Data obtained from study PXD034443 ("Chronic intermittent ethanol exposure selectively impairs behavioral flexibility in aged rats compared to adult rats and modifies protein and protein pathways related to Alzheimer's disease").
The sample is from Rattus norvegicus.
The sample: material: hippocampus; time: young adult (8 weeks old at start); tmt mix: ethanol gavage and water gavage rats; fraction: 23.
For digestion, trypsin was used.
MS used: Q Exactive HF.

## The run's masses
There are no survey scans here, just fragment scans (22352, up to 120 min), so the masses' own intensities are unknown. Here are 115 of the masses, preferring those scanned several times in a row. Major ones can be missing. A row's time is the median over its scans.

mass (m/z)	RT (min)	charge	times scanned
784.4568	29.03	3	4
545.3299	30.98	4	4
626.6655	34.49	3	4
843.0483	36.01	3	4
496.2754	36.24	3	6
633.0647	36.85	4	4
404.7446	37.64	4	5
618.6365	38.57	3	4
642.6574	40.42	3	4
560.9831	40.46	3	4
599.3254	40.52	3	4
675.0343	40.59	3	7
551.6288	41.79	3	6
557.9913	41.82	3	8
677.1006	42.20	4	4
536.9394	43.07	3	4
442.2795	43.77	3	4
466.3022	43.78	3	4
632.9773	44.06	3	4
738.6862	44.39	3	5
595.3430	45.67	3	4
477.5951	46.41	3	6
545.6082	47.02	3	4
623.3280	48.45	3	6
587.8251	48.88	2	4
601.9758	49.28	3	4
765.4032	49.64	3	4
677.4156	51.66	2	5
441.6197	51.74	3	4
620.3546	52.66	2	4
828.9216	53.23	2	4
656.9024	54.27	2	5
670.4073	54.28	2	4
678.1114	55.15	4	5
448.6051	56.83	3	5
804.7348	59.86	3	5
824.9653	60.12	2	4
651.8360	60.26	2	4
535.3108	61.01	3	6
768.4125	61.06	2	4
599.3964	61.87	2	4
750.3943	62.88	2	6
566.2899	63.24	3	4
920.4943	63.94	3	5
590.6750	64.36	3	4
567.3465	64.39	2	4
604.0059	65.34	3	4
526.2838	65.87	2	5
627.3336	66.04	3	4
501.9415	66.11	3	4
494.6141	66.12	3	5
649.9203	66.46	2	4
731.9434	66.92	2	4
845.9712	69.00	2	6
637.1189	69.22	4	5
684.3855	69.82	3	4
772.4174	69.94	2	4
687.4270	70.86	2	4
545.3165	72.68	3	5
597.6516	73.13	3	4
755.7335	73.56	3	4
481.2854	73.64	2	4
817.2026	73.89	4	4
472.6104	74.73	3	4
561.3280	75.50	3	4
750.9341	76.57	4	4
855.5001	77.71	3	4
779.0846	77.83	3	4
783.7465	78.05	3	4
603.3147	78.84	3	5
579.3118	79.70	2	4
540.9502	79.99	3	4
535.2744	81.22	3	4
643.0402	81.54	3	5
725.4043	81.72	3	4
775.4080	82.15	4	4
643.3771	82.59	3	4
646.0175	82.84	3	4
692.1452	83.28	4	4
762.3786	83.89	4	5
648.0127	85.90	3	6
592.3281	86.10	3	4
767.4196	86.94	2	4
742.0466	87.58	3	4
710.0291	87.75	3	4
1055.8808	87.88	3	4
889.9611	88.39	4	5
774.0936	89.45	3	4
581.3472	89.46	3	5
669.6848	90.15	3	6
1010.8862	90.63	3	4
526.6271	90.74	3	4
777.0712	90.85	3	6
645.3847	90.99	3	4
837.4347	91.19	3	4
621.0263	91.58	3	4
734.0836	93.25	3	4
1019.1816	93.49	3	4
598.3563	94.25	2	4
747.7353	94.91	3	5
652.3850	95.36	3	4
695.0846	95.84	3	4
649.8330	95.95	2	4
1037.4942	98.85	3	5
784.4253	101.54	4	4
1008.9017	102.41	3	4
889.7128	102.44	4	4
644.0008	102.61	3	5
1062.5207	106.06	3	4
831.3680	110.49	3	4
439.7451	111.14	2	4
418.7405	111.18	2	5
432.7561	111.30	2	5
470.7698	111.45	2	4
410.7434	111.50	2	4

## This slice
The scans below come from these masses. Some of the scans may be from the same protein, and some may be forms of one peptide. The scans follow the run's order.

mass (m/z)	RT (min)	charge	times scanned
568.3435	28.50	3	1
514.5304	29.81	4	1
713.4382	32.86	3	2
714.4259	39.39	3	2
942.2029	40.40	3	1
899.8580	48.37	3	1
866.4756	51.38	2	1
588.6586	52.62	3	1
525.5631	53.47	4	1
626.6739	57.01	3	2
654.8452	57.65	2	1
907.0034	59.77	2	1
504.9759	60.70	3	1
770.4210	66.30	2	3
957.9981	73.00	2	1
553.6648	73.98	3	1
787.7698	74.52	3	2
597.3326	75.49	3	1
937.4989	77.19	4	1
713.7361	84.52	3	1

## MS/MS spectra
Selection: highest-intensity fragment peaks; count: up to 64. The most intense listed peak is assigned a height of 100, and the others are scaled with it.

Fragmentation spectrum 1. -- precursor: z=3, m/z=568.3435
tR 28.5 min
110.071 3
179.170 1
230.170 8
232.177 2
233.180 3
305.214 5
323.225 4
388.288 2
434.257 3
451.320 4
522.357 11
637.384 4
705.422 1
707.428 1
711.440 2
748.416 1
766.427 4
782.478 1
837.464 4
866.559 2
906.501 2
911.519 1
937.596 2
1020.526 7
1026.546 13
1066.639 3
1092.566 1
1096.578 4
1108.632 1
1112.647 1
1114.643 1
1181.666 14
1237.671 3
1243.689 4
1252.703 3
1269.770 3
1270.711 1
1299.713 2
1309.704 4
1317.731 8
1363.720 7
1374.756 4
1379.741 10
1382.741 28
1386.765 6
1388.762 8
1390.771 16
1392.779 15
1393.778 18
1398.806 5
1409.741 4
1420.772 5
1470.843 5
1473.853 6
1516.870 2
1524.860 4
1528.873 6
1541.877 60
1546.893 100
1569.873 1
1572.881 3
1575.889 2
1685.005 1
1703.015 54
Peak labels:
whole tag: 305.214
b1: 434.257
y1: 451.320
y2: 522.357
y3: 637.384
y4-H2O: 748.416
y4: 766.427
y5: 837.464
b2: 866.559
b3: 937.596
b4: 1066.639
b5: 1181.666
b6: 1252.703
y6: 1269.770
precursor: 1703.015
Best match: [+304.2071]-EK[+304.2071]AEDAK[+304.2071]
Confidence: probable, 90%
From: Neurofilament heavy polypeptide (Nefh, P16884)

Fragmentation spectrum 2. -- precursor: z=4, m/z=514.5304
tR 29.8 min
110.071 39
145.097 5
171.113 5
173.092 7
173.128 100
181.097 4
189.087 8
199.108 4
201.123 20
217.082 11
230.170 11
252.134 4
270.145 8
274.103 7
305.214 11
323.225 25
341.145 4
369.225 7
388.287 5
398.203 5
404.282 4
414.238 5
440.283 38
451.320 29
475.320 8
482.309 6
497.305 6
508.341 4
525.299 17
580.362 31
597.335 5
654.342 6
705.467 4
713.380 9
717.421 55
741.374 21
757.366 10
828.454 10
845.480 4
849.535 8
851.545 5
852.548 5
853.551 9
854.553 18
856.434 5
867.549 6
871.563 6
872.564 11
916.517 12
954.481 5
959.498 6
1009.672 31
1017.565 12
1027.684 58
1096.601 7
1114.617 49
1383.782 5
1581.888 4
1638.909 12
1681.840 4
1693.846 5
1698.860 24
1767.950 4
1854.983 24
Peak labels:
immonium H: 110.071
int. PTA-H2O: 252.134
int. PTA: 270.145
int. SEG: 274.103
whole tag: 305.214
int. PTAQ: 398.203
y4-H2O^2+: 414.238
y1: 451.320
y2: 580.362
y3: 717.421
y4-NH3: 828.454
y4: 845.480
y5: 916.517
y6: 1017.565
y7-H2O: 1096.601
y7: 1114.617
Best match: [+304.2071]-SLSEGYPTAQHEK[+304.2071]
Confidence: secure, 99%
From: Very long-chain specific acyl-CoA dehydrogenase, mitochondrial (Acadvl, P45953)

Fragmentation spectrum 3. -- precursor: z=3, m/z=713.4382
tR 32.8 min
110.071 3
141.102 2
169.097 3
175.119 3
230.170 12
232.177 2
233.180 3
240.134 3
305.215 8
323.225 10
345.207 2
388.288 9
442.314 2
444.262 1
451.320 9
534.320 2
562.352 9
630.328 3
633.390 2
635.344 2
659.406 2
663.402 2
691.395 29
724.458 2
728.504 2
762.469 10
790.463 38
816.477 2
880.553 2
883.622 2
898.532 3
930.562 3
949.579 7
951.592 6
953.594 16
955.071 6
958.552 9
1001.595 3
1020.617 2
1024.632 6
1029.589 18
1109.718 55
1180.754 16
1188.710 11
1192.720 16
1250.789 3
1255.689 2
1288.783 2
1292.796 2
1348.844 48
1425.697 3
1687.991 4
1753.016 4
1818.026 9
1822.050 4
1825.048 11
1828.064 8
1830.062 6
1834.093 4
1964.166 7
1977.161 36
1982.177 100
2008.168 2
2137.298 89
Peak labels:
int. PAA: 240.134
whole tag: 305.215
y2^2+: 442.314
b5^2+: 444.262
y1: 451.320
b2: 562.352
int. PEK[+304.2071]: 659.406
a3: 663.402
b3: 691.395
y8^2+: 724.458
a4: 762.469
b4: 790.463
y2: 883.622
int. PAAPEK[+304.2071]: 898.532
a6: 930.562
b6: 958.552
a7: 1001.595
b7: 1029.589
y4: 1109.718
y5: 1180.754
b9: 1255.689
y7: 1348.844
b10: 1687.991
Best match: K[+304.2071]EEVPAAPEK[+304.2071]K[+304.2071]
Confidence: probable, 85%
Close rivals: [+304.2071]-KEEVPAAPEK[+304.2071]K[+304.2071] - outside chance, 10%
Positional isomers that this scan does not fully resolve.
From: Neurofilament heavy polypeptide (Nefh, P16884)

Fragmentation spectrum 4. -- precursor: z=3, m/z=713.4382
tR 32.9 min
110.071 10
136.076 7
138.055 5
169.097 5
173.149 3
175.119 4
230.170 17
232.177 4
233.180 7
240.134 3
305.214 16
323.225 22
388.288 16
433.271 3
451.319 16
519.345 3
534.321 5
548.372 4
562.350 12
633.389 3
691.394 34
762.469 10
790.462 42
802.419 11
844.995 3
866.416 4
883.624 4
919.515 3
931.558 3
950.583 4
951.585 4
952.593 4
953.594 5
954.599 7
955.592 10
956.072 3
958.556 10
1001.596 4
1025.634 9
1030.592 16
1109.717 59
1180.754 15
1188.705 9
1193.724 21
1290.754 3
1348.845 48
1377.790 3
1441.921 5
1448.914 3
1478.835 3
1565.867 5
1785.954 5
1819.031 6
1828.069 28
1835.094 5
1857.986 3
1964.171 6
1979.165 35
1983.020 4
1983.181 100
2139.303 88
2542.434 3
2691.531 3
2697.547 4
The same precursor as scan 3 and at about the same time. Shared peaks include that scan's b3, b4, b6, y1, y2, y4, y5 and y7.
Peak labels:
int. PAA: 240.134
whole tag: 305.214
y1: 451.319
b2: 562.350
b3: 691.394
a4: 762.469
b4: 790.462
y10-NH3^2+: 844.995
y2: 883.624
b6: 958.556
y4: 1109.717
y5: 1180.754
y7: 1348.845
Best match: K[+304.2071]EEVPAAPEK[+304.2071]K[+304.2071]
Confidence: probable, 90%
From: Neurofilament heavy polypeptide (Nefh, P16884)

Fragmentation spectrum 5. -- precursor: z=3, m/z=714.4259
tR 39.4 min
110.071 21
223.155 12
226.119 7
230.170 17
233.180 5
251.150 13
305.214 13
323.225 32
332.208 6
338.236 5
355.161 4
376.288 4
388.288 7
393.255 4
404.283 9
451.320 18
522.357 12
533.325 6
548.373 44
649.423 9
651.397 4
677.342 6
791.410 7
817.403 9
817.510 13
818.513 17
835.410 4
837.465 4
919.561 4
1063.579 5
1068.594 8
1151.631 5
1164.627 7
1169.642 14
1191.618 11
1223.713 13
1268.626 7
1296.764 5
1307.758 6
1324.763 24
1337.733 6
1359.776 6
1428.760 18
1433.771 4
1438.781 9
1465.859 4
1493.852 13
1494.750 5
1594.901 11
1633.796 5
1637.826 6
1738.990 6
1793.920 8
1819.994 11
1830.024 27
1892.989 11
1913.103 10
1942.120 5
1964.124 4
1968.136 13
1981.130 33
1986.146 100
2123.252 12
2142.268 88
Peak labels:
whole tag: 305.214
a1: 376.288
b1: 404.283
y1: 451.320
b2: 533.325
y2: 548.373
y3: 649.423
b4: 791.410
y5: 817.510
b10-NH3^2+: 837.465
b5: 1223.713
a6: 1296.764
b6: 1324.763
Best match: [+304.2071]-VEEEK[+304.2071]TPATPK[+304.2071]
Confidence: secure, 99%
From: Neurofilament heavy polypeptide (Nefh, P16884)

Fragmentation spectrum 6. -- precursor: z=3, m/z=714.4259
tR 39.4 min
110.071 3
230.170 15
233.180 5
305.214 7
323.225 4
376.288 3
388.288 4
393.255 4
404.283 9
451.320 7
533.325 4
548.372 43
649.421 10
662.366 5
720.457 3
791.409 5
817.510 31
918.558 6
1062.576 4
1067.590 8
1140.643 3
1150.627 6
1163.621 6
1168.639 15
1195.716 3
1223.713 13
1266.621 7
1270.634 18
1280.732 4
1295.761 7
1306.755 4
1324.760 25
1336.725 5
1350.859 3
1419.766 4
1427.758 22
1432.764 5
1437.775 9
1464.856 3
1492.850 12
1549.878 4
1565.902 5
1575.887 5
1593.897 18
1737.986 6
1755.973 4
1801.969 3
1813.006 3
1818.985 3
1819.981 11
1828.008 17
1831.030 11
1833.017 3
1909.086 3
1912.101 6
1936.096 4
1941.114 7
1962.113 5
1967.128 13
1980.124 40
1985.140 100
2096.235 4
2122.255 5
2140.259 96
Same precursor as scan 5 and at about the same time. Shared peaks include that scan's b2, b4, b5, b6, y1, y2, y3 and y5.
Peak labels:
whole tag: 305.214
a1: 376.288
b1: 404.283
y1: 451.320
b2: 533.325
y2: 548.372
y3: 649.421
b3: 662.366
y4: 720.457
b4: 791.409
y5: 817.510
y6: 918.558
a5: 1195.716
b5: 1223.713
b6-H2O: 1306.755
b6: 1324.760
y7: 1350.859
a8: 1464.856
b8: 1492.850
a9: 1565.902
b9-H2O: 1575.887
b9: 1593.897
y10: 1737.986
Best match: [+304.2071]-VEEEK[+304.2071]TPATPK[+304.2071]
Confidence: secure, 99%
From: Neurofilament heavy polypeptide (Nefh, P16884)

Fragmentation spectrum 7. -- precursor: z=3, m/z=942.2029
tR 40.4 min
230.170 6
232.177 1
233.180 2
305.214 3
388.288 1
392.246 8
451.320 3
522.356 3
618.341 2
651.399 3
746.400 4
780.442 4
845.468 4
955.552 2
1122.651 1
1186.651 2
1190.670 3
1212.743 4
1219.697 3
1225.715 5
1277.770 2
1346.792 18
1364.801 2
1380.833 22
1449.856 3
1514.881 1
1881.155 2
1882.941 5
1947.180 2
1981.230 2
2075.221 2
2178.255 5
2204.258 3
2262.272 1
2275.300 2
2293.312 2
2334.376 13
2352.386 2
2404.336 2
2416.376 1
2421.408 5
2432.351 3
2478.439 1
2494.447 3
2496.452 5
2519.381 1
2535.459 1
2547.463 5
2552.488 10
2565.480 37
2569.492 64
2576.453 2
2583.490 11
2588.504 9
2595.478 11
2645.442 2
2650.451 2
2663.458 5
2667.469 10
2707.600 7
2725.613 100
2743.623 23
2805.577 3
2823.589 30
Peak labels:
whole tag: 305.214
b1: 392.246
y1: 451.320
y2: 522.356
b3: 618.341
y3: 651.399
b4: 746.400
y4: 780.442
b5: 845.468
y5: 1212.743
b6: 1277.770
b7-H3PO4: 1346.792
y7: 1380.833
y8-H3PO4: 1449.856
b9-H3PO4: 1514.881
b10-H3PO4: 1947.180
y10-H3PO4: 1981.230
Best match: [+304.2071]-SPEQVK[+304.2071]S[+79.9663]PAK[+304.2071]EEAK[+304.2071]
Confidence: secure, 99%
From: Neurofilament heavy polypeptide (Nefh, P16884)

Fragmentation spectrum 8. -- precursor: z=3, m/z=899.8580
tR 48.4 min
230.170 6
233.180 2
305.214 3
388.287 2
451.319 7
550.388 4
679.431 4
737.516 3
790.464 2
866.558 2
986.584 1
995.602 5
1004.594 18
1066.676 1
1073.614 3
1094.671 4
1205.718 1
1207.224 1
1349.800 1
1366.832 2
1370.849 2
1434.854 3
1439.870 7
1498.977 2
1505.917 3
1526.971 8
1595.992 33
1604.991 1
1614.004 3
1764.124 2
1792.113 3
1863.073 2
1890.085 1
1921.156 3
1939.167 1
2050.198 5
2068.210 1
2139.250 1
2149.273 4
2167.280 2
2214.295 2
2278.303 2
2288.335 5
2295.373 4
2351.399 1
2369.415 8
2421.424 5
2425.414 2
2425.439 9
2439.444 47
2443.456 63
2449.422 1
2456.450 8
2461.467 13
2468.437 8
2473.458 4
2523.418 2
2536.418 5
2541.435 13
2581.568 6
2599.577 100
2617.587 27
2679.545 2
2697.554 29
Peak labels:
whole tag: 305.214
y1: 451.319
y2: 550.388
y3: 679.431
b1: 737.516
y4-H2O: 790.464
b2: 866.558
y6-H2O: 986.584
b3: 995.602
y6: 1004.594
a4: 1066.676
y7-H3PO4: 1073.614
b4: 1094.671
a5: 1498.977
y8-H3PO4: 1505.917
b5: 1526.971
b6-H3PO4: 1595.992
y9-H3PO4: 1604.991
b8-H3PO4: 1792.113
y11-H3PO4: 1863.073
b8: 1890.085
b9-H3PO4: 1921.156
b10-H3PO4: 2050.198
b11-H3PO4: 2149.273
precursor: 2697.554
Best match: [+304.2071]-K[+304.2071]EEVK[+304.2071]S[+79.9663]PVEEVK[+304.2071]
Confidence: secure, 99%
From: Neurofilament heavy polypeptide (Nefh, P16884)

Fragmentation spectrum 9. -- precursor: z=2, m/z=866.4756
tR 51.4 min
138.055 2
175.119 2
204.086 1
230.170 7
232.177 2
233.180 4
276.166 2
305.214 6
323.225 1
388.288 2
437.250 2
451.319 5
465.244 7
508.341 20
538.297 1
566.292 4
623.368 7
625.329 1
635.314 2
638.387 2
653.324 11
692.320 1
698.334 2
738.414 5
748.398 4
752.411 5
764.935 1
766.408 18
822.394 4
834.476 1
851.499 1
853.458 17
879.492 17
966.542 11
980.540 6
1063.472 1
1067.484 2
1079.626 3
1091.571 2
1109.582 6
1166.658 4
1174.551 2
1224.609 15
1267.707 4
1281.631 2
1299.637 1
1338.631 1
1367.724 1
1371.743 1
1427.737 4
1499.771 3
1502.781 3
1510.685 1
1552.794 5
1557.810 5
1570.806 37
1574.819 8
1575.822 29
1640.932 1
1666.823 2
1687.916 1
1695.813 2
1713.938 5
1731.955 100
Peak labels:
whole tag: 305.214
a1: 437.250
y1: 451.319
b1: 465.244
y2: 508.341
a2: 538.297
b2: 566.292
y3: 623.368
a3: 625.329
b3-H2O: 635.314
b3: 653.324
a4: 738.414
b4-H2O: 748.398
y4: 752.411
b4: 766.408
a5: 851.499
y5: 853.458
b5: 879.492
y6: 966.542
b6: 980.540
y7: 1079.626
b7-H2O: 1091.571
b7: 1109.582
y8: 1166.658
b8: 1224.609
y9: 1267.707
b9: 1281.631
Best match: [+304.2071]-C[+57.0215]TSIITEDGK[+304.2071]
Confidence: secure, 99%
From: Acid ceramidase (Asah1, Q6P7S1)

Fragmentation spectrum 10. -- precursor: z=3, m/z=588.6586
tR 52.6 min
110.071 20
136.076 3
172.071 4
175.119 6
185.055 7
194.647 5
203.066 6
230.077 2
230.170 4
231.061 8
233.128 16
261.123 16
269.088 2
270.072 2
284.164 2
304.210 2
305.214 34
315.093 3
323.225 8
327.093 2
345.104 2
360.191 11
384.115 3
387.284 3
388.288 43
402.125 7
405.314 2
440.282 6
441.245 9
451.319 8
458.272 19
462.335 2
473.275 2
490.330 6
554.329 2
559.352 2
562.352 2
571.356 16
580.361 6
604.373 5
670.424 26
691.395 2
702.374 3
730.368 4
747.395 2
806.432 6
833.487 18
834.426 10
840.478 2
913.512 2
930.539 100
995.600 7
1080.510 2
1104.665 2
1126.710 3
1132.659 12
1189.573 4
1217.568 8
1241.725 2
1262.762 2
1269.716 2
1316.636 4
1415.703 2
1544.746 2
Peak labels:
immonium Y: 136.076
int. NG: 172.071
y1: 175.119
a2: 203.066
int. DN: 230.077
b2: 231.061
int. PY-CO: 233.128
int. PY: 261.123
whole tag: 305.214
b3-H2O: 327.093
b3: 345.104
int. PYV: 360.191
b4-H2O: 384.115
b4: 402.125
y4-NH3: 441.245
y4: 458.272
int. GK[+304.2071]-CO: 462.335
int. PYVL: 473.275
int. GK[+304.2071]: 490.330
y5-NH3: 554.329
y5: 571.356
int. NGK[+304.2071]: 604.373
y6: 670.424
b10^2+: 702.374
a5: 806.432
y7: 833.487
b5: 834.426
y8-NH3: 913.512
y8: 930.539
Best match: DDNGK[+304.2071]PYVLPSVR
Confidence: secure, 99%
From: Aspartate aminotransferase, mitochondrial (Got2, P00507)

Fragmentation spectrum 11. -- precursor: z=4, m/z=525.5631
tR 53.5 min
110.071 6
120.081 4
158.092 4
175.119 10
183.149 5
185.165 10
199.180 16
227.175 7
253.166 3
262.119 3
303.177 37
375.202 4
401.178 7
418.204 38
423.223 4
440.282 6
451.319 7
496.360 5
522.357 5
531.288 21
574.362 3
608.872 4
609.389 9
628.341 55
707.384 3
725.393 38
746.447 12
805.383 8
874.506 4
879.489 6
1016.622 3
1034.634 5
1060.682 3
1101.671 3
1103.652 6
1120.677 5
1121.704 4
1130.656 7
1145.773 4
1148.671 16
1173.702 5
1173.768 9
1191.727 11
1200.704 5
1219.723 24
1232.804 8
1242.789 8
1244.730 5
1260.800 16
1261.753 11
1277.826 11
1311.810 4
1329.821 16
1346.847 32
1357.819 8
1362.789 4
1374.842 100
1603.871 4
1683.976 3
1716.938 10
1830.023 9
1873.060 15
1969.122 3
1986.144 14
Peak labels:
y1-NH3: 158.092
y1: 175.119
int. LI-CO: 199.180
int. LI: 227.175
y3: 303.177
y4-NH3: 401.178
y4: 418.204
int. PPLN[+0.9840]: 423.223
y5: 531.288
y6: 628.341
y7: 725.393
a7: 1145.773
b7: 1173.768
a8: 1232.804
b8-H2O: 1242.789
b8: 1260.800
a9: 1346.847
b9-NH3: 1357.819
b9: 1374.842
Best match: [+304.2071]-ILIRPLYSNPPLN[+0.9840]GAR
Confidence: secure, 99%
From: Aspartate aminotransferase, mitochondrial (Got2, P00507)

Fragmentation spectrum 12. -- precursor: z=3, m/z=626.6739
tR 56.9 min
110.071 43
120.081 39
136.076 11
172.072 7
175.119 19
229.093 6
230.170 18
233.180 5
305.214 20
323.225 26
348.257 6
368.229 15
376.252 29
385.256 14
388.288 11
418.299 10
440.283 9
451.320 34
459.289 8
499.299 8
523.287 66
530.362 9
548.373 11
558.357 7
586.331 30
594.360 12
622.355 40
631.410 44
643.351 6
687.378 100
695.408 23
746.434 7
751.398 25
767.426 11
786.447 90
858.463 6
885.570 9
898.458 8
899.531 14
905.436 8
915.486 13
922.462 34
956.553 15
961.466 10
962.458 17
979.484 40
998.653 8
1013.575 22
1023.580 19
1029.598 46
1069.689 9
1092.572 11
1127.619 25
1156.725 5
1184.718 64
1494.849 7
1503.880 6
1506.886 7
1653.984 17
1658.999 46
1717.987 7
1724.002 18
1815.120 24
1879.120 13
Peak labels:
int. NG: 172.072
y1: 175.119
int. NGG: 229.093
whole tag: 305.214
a1: 348.257
y3-NH3: 368.229
b1: 376.252
y3: 385.256
b2-CH4SO: 459.289
y4: 499.299
b2: 523.287
b3-CH4SO: 558.357
y5: 586.331
a3: 594.360
b3: 622.355
y6: 687.378
b4: 751.398
y7: 786.447
b6-CH4SO: 858.463
y8: 899.531
b6-NH3: 905.436
b7-CH4SO: 915.486
b6: 922.462
y9: 956.553
b7-H2O: 961.466
b7-NH3: 962.458
b7: 979.484
y10: 1013.575
b8: 1092.572
y11: 1127.619
Best match: [+304.2071]-AM[+15.9949]VENGGLVTSNPLR
Confidence: secure, 99%
From: Very long-chain specific acyl-CoA dehydrogenase, mitochondrial (Acadvl, P45953)

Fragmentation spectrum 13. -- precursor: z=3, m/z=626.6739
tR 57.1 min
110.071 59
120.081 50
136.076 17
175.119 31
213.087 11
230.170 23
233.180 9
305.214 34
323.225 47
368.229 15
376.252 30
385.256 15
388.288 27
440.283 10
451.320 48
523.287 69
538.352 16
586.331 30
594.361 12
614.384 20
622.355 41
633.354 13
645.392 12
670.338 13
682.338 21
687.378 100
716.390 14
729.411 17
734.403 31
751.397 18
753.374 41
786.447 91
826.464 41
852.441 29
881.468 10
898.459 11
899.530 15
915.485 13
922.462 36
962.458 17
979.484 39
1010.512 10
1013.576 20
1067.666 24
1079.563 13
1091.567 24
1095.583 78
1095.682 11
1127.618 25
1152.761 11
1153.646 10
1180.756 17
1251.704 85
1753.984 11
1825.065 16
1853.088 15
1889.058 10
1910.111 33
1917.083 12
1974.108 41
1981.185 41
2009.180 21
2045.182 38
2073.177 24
Same precursor as scan 12 and at about the same time. The peaks in common include that scan's y1, y3, y5, y6, y7, y8, y10 and y11.
Peak labels:
y1: 175.119
whole tag: 305.214
y3-NH3: 368.229
b1: 376.252
y3: 385.256
b2: 523.287
y5: 586.331
a3: 594.361
b3: 622.355
y6: 687.378
b4: 751.397
y7: 786.447
y8: 899.530
b7-CH4SO: 915.485
b6: 922.462
b7-NH3: 962.458
b7: 979.484
y10: 1013.576
y11: 1127.618
Best match: [+304.2071]-AM[+15.9949]VENGGLVTSNPLR
Confidence: secure, 99%
From: Very long-chain specific acyl-CoA dehydrogenase, mitochondrial (Acadvl, P45953)

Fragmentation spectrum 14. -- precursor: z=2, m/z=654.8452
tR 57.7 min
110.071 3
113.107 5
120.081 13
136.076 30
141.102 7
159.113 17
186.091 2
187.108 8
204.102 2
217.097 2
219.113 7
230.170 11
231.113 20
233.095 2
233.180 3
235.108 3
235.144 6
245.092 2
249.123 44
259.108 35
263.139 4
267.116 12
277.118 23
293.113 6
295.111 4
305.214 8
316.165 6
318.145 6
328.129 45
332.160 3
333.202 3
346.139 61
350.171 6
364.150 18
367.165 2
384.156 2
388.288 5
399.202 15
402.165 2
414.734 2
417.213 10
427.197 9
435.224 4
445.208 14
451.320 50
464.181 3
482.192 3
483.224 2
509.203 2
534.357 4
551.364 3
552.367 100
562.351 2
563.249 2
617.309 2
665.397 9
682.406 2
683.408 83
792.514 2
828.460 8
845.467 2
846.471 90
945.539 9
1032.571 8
Peak labels:
immonium F: 120.081
immonium Y: 136.076
int. SV-CO: 159.113
int. SV: 187.108
int. FS-H2O: 217.097
int. MT: 233.095
int. FS: 235.108
int. VY-CO: 235.144
a2: 249.123
b2-H2O: 259.108
int. VY: 263.139
int. YM-CO: 267.116
b2: 277.118
int. YM: 295.111
whole tag: 305.214
int. SVY-H2O: 332.160
b3-H2O: 346.139
int. SVY: 350.171
b3: 364.150
y4-H2O^2+: 414.734
b4-H2O: 445.208
y1: 451.320
y2-H2O: 534.357
y2: 552.367
y3-H2O: 665.397
y3: 683.408
y4-H2O: 828.460
y4: 846.471
y5: 945.539
y6: 1032.571
Best match: EFSVYMTK[+304.2071]
Confidence: secure, 99%
From: Aspartate aminotransferase, mitochondrial (Got2, P00507)

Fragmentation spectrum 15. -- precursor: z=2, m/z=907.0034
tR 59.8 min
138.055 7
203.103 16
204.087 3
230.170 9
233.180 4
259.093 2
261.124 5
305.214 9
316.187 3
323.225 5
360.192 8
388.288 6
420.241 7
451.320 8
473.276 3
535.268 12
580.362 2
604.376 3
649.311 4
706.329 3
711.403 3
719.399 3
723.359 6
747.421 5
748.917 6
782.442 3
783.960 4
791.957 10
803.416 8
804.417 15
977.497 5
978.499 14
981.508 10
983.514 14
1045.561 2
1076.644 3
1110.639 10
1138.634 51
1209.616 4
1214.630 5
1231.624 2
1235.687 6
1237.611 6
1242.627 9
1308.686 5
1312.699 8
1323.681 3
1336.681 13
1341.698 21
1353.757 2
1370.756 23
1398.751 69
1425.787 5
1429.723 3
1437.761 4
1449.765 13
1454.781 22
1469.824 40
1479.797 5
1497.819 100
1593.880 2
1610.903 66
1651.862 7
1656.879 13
Peak labels:
y2: 203.103
int. PY: 261.124
whole tag: 305.214
y3: 316.187
int. PYV: 360.192
b1: 420.241
int. PYVL: 473.276
b2: 535.268
int. NGK[+304.2071]: 604.376
b3: 649.311
b4: 706.329
int. DNGK[+304.2071]: 719.399
a5: 1110.639
b5: 1138.634
b6: 1235.687
a7: 1370.756
b7: 1398.751
a8: 1469.824
b8-H2O: 1479.797
b8: 1497.819
b9-NH3: 1593.880
b9: 1610.903
Best match: [+304.2071]-DDNGK[+304.2071]PYVLPS
Confidence: secure, 99%
From: Aspartate aminotransferase, mitochondrial (Got2, P00507)

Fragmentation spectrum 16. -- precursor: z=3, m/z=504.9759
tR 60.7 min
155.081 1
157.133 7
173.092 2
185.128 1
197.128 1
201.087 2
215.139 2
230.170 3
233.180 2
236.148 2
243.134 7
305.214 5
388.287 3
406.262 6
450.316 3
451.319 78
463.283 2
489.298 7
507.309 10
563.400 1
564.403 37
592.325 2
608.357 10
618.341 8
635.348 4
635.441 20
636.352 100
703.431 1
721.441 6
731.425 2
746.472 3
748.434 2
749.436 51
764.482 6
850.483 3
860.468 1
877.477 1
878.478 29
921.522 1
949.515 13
Peak labels:
int. AL-CO: 157.133
int. EA-CO: 173.092
int. AL: 185.128
int. EA: 201.087
int. EL-CO: 215.139
int. EL: 243.134
whole tag: 305.214
b1: 406.262
y1: 451.319
b2-H2O: 489.298
b2: 507.309
y2: 564.403
a3: 608.357
b3-H2O: 618.341
y3: 635.441
b3: 636.352
a4: 721.441
b4-H2O: 731.425
y4-H2O: 746.472
b4: 749.436
y4: 764.482
a5: 850.483
b5-H2O: 860.468
b5: 878.478
a6: 921.522
b6: 949.515
Best match: [+304.2071]-TTELEALK[+304.2071]
Confidence: secure, 99%
From: Neurofilament heavy polypeptide (Nefh, P16884)

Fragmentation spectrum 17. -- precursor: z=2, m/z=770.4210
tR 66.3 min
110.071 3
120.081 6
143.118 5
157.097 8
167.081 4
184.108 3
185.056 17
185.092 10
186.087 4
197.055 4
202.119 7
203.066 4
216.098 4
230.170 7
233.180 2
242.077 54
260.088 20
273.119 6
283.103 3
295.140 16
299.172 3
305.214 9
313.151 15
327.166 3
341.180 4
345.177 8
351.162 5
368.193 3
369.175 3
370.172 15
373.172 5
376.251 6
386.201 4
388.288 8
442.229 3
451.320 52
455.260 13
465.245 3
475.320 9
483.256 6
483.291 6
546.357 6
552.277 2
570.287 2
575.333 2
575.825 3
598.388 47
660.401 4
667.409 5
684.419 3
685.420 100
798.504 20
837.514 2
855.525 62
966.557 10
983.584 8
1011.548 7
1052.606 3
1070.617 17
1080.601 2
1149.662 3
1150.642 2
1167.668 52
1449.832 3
Peak labels:
immonium F: 120.081
int. PS-CO: 157.097
int. PS-H2O: 167.081
b2-H2O: 185.056
int. PS: 185.092
int. QG: 186.087
b2: 203.066
int. SQ: 216.098
b3-H2O: 242.077
b3: 260.088
int. SQG: 273.119
int. PSQ-H2O: 295.140
int. QGL: 299.172
whole tag: 305.214
int. PSQ: 313.151
a4: 345.177
int. PSQG: 370.172
b4: 373.172
int. SQGL: 386.201
y1: 451.320
int. PSQGL: 483.256
y6-H2O^2+: 483.291
int. PSQGLS: 570.287
y8-H2O^2+: 575.333
y8-NH3^2+: 575.825
y2: 598.388
y3-H2O: 667.409
y3: 685.420
y4: 798.504
y5-H2O: 837.514
y5: 855.525
y6-NH3: 966.557
y6: 983.584
y7-H2O: 1052.606
y7: 1070.617
y8-H2O: 1149.662
y8-NH3: 1150.642
y8: 1167.668
Best match: DSGLPSQGLSFK[+304.2071]
Confidence: secure, 99%
From: Disks large homolog 2 (Dlg2, Q63622)

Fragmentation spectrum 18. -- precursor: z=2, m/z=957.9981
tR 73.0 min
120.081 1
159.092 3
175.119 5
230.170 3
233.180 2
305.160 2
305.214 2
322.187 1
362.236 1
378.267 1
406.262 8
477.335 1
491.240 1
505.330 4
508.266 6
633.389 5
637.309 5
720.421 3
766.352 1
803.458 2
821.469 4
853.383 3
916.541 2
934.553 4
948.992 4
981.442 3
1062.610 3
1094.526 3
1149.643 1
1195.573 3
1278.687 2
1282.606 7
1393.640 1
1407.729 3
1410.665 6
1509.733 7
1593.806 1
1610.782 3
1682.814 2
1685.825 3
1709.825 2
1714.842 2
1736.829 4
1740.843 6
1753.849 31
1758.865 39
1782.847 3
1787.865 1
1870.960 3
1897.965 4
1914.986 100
Peak labels:
immonium F: 120.081
immonium W: 159.092
y1: 175.119
y2-NH3: 305.160
whole tag: 305.214
y2: 322.187
a1: 378.267
b1: 406.262
a2: 477.335
y3-NH3: 491.240
b2: 505.330
y3: 508.266
b3: 633.389
y4: 637.309
b4: 720.421
y5: 766.352
b5-H2O: 803.458
b5: 821.469
y6: 853.383
b6-H2O: 916.541
b6: 934.553
precursor-H2O^2+: 948.992
y7: 981.442
b7: 1062.610
y8: 1094.526
b8: 1149.643
y9: 1195.573
b9: 1278.687
y10: 1282.606
y11-NH3: 1393.640
b10: 1407.729
y11: 1410.665
y12: 1509.733
b11: 1593.806
precursor: 1914.986
Best match: [+304.2071]-TVQSTLQSEEWFR
Confidence: secure, 99%
From: Neurofilament heavy polypeptide (Nefh, P16884)

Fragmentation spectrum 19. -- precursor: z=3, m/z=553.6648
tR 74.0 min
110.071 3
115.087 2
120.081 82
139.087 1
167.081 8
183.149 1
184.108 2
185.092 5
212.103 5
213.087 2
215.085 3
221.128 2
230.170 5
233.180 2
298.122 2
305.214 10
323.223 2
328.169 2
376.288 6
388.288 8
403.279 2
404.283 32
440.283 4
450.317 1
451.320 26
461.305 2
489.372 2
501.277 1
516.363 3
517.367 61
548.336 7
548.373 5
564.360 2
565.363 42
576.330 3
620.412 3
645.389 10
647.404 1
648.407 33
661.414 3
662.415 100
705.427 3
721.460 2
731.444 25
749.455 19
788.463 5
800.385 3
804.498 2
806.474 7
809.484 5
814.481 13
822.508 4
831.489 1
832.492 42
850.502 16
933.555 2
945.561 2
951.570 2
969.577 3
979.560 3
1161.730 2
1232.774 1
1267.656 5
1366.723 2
Peak labels:
immonium F: 120.081
int. PN-CO: 184.108
int. PN: 212.103
whole tag: 305.214
a1: 376.288
b1: 404.283
y1: 451.320
a2: 489.372
b2: 517.367
y2-NH3: 548.336
y2: 565.363
a3: 620.412
y3-NH3: 645.389
b3: 648.407
y3: 662.415
a4: 721.460
b4-H2O: 731.444
b4: 749.455
y4: 809.484
a5: 822.508
b5-H2O: 832.492
b5: 850.502
b6-H2O: 979.560
Best match: [+304.2071]-VLMTTFPNK[+304.2071]
Confidence: secure, 99%
From: NSFL1 cofactor p47 (Nsfl1c, O35987)

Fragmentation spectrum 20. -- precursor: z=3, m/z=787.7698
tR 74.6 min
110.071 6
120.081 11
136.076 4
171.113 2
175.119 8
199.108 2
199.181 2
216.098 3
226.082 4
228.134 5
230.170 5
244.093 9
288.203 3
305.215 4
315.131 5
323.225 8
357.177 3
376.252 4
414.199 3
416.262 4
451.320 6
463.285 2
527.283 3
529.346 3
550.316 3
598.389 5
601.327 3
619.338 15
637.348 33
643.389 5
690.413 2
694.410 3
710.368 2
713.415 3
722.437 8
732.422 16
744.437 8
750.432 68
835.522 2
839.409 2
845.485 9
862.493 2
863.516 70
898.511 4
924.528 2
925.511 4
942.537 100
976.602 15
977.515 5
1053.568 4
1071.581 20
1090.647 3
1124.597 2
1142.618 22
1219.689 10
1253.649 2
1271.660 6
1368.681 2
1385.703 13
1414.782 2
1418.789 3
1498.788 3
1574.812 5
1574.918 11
Peak labels:
int. PT-CO: 171.113
y1: 175.119
int. PT: 199.108
int. TN: 216.098
int. NE-H2O: 226.082
int. IN: 228.134
int. NE: 244.093
y2: 288.203
whole tag: 305.215
int. NEA: 315.131
int. INE: 357.177
b1: 376.252
int. PTTN: 414.199
y3: 416.262
b2: 463.285
int. PTTNI: 527.283
y4: 529.346
b3: 550.316
b4-H2O: 619.338
b4: 637.348
y5: 643.389
a5: 722.437
b5-H2O: 732.422
y6: 744.437
b5: 750.432
a6: 835.522
y7: 845.485
b6: 863.516
y8-H2O: 924.528
y8-NH3: 925.511
y8: 942.537
b7: 976.602
y9-H2O: 1053.568
y9: 1071.581
b8: 1090.647
y10-H2O: 1124.597
y10: 1142.618
b9: 1219.689
y11-H2O: 1253.649
y11: 1271.660
y12-NH3: 1368.681
y12: 1385.703
y13: 1498.788
Best match: [+304.2071]-ASSSILINEAEPTTNIQIR
Confidence: secure, 99%
From: NSFL1 cofactor p47 (Nsfl1c, O35987)

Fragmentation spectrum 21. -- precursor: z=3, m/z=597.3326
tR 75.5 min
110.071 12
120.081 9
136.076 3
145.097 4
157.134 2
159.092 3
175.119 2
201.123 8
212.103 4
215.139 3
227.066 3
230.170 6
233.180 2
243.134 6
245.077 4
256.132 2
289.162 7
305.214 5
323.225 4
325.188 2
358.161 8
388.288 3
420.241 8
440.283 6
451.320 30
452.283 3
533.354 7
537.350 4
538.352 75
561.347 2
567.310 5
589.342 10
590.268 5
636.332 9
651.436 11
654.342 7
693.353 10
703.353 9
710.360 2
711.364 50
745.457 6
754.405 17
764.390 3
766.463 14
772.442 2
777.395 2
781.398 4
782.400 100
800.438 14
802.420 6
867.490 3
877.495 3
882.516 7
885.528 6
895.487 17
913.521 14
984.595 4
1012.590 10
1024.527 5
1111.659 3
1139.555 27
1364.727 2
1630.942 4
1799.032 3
Peak labels:
immonium F: 120.081
int. IS: 201.123
int. LE-CO: 215.139
int. ED-H2O: 227.066
int. LE: 243.134
int. ED: 245.077
whole tag: 305.214
int. LED: 358.161
b1: 420.241
y1: 451.320
y2: 538.352
b2: 567.310
b3-H2O: 636.332
y3: 651.436
b3: 654.342
b4-H2O: 693.353
b4: 711.364
a5: 754.405
b5-H2O: 764.390
y4: 766.463
b5: 782.400
a6: 867.490
y5-H2O: 877.495
b6: 895.487
b7: 1024.527
b8: 1139.555
Best match: [+304.2071]-DFSGALEDISK[+304.2071]
Confidence: secure, 99%
From: Aspartate aminotransferase, mitochondrial (Got2, P00507)

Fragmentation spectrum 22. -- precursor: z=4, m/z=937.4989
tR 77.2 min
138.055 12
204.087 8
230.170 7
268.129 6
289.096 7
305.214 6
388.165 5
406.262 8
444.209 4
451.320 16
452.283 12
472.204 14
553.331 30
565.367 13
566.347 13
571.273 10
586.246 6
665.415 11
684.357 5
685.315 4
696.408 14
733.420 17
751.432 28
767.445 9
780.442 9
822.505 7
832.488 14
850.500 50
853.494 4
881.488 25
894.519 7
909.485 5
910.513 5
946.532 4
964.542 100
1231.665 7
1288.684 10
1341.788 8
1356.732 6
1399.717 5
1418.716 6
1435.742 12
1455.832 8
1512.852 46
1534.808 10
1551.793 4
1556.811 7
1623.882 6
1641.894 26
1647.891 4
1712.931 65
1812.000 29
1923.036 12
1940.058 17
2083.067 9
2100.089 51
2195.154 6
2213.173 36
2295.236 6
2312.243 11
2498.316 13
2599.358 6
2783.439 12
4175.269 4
Peak labels:
int. C[+57.0215]Q: 289.096
whole tag: 305.214
int. C[+57.0215]QV: 388.165
b1: 406.262
y1: 451.320
int. PSTGE: 472.204
b2: 553.331
y2: 566.347
int. PSTGEV: 571.273
y3: 665.415
b4-H2O: 733.420
b4: 751.432
y4: 780.442
a5: 822.505
b5-H2O: 832.488
b5: 850.500
y5: 909.485
b6-H2O: 946.532
b6: 964.542
b9-H2O: 1231.665
b10-H2O: 1288.684
y6: 1341.788
b11-NH3: 1418.716
b11: 1435.742
y7: 1455.832
y8: 1512.852
b12: 1534.808
y9-H2O: 1623.882
y9: 1641.894
b13: 1647.891
y10: 1712.931
y11: 1812.000
y12-NH3: 1923.036
y12: 1940.058
y13-NH3: 2083.067
y13: 2100.089
y14-H2O: 2195.154
y14: 2213.173
y15: 2312.243
y17: 2498.316
y18: 2599.358
y20: 2783.439
Best match: [+304.2071]-TFPTVNPSTGEVIC[+57.0215]QVAEGNK[+304.2071]EDVDK[+304.2071]
Confidence: secure, 99%
From: Aldehyde dehydrogenase, mitochondrial (Aldh2, P11884)

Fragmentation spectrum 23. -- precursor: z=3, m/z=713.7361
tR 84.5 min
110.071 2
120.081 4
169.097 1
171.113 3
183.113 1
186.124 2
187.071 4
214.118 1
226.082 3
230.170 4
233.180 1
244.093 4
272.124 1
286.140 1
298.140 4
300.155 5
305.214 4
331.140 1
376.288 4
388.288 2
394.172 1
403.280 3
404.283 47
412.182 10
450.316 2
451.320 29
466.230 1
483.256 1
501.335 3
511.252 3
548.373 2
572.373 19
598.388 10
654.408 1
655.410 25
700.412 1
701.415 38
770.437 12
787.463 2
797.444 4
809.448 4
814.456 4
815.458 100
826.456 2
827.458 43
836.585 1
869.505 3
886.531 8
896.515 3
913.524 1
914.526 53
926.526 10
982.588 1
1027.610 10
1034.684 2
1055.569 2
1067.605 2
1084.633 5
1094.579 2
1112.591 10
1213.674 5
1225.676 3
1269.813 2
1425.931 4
Peak labels:
immonium F: 120.081
int. PA: 169.097
int. LG: 171.113
int. NV-CO: 186.124
int. GE: 187.071
int. NV: 214.118
int. EN-H2O: 226.082
int. EN: 244.093
int. VGD: 272.124
int. GEV: 286.140
int. PAE: 298.140
int. LGE: 300.155
whole tag: 305.214
a1: 376.288
b1: 404.283
int. PAEN: 412.182
y1: 451.320
b2: 501.335
int. PAENV: 511.252
b3: 572.373
y2: 598.388
y3: 655.410
b4: 701.415
y4: 770.437
a5: 787.463
b5-H2O: 797.444
y5-H2O: 809.448
b5: 815.458
y5: 827.458
a6: 886.531
b6-H2O: 896.515
b6: 914.526
y6: 926.526
b7: 1027.610
y7: 1055.569
b8-NH3: 1067.605
b8: 1084.633
y8-H2O: 1094.579
y8: 1112.591
b9: 1213.674
y9: 1225.676
Best match: [+304.2071]-VPAENVLGEVGDGFK[+304.2071]
Confidence: secure, 99%
From: Very long-chain specific acyl-CoA dehydrogenase, mitochondrial (Acadvl, P45953)

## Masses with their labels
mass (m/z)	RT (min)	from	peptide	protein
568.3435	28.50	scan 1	[+304.2071]-EK[+304.2071]AEDAK[+304.2071]	Nefh
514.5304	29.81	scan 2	[+304.2071]-SLSEGYPTAQHEK[+304.2071]	Acadvl
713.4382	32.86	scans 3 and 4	K[+304.2071]EEVPAAPEK[+304.2071]K[+304.2071]	Nefh
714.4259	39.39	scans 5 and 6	[+304.2071]-VEEEK[+304.2071]TPATPK[+304.2071]	Nefh
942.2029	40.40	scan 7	[+304.2071]-SPEQVK[+304.2071]S[+79.9663]PAK[+304.2071]EEAK[+304.2071]	Nefh
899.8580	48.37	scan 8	[+304.2071]-K[+304.2071]EEVK[+304.2071]S[+79.9663]PVEEVK[+304.2071]	Nefh
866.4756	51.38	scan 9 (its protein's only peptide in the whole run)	[+304.2071]-C[+57.0215]TSIITEDGK[+304.2071]	Asah1 (rests on one peptide)
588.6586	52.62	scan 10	DDNGK[+304.2071]PYVLPSVR	Got2
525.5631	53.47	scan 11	[+304.2071]-ILIRPLYSNPPLN[+0.9840]GAR	Got2
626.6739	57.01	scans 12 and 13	[+304.2071]-AM[+15.9949]VENGGLVTSNPLR	Acadvl
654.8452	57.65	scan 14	EFSVYMTK[+304.2071]	Got2
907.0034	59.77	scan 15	[+304.2071]-DDNGK[+304.2071]PYVLPS	Got2
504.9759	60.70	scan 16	[+304.2071]-TTELEALK[+304.2071]	Nefh
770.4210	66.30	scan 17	DSGLPSQGLSFK[+304.2071]	Dlg2
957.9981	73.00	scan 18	[+304.2071]-TVQSTLQSEEWFR	Nefh
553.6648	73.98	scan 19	[+304.2071]-VLMTTFPNK[+304.2071]	Nsfl1c
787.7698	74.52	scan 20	[+304.2071]-ASSSILINEAEPTTNIQIR	Nsfl1c
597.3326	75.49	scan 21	[+304.2071]-DFSGALEDISK[+304.2071]	Got2
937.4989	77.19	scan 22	[+304.2071]-TFPTVNPSTGEVIC[+57.0215]QVAEGNK[+304.2071]EDVDK[+304.2071]	Aldh2
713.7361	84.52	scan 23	[+304.2071]-VPAENVLGEVGDGFK[+304.2071]	Acadvl

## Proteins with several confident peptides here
- Scans 1, 3, 4, 5, 6, 7, 8, 16 and 18: 7 peptides of Neurofilament heavy polypeptide (Nefh, P16884). These scans cover residues 278-290, 325-332, 846-859, 875-886, 894-904, 972-978 and 993-1003 of its 1072 residues.
- Scans 2, 12, 13 and 23: 3 peptides of Very long-chain specific acyl-CoA dehydrogenase, mitochondrial (Acadvl, P45953). These scans cover residues 317-331, 588-600 and 640-654 of its 655 residues.
- Scans 10, 11, 14, 15 and 21: 5 peptides of Aspartate aminotransferase, mitochondrial (Got2, P00507). These scans cover residues 69-81, 190-200, 310-325 and 397-404 of its 430 residues.
- Scans 19 and 20: 2 peptides of NSFL1 cofactor p47 (Nsfl1c, O35987). These scans cover residues 283-301 and 338-346 of its 370 residues.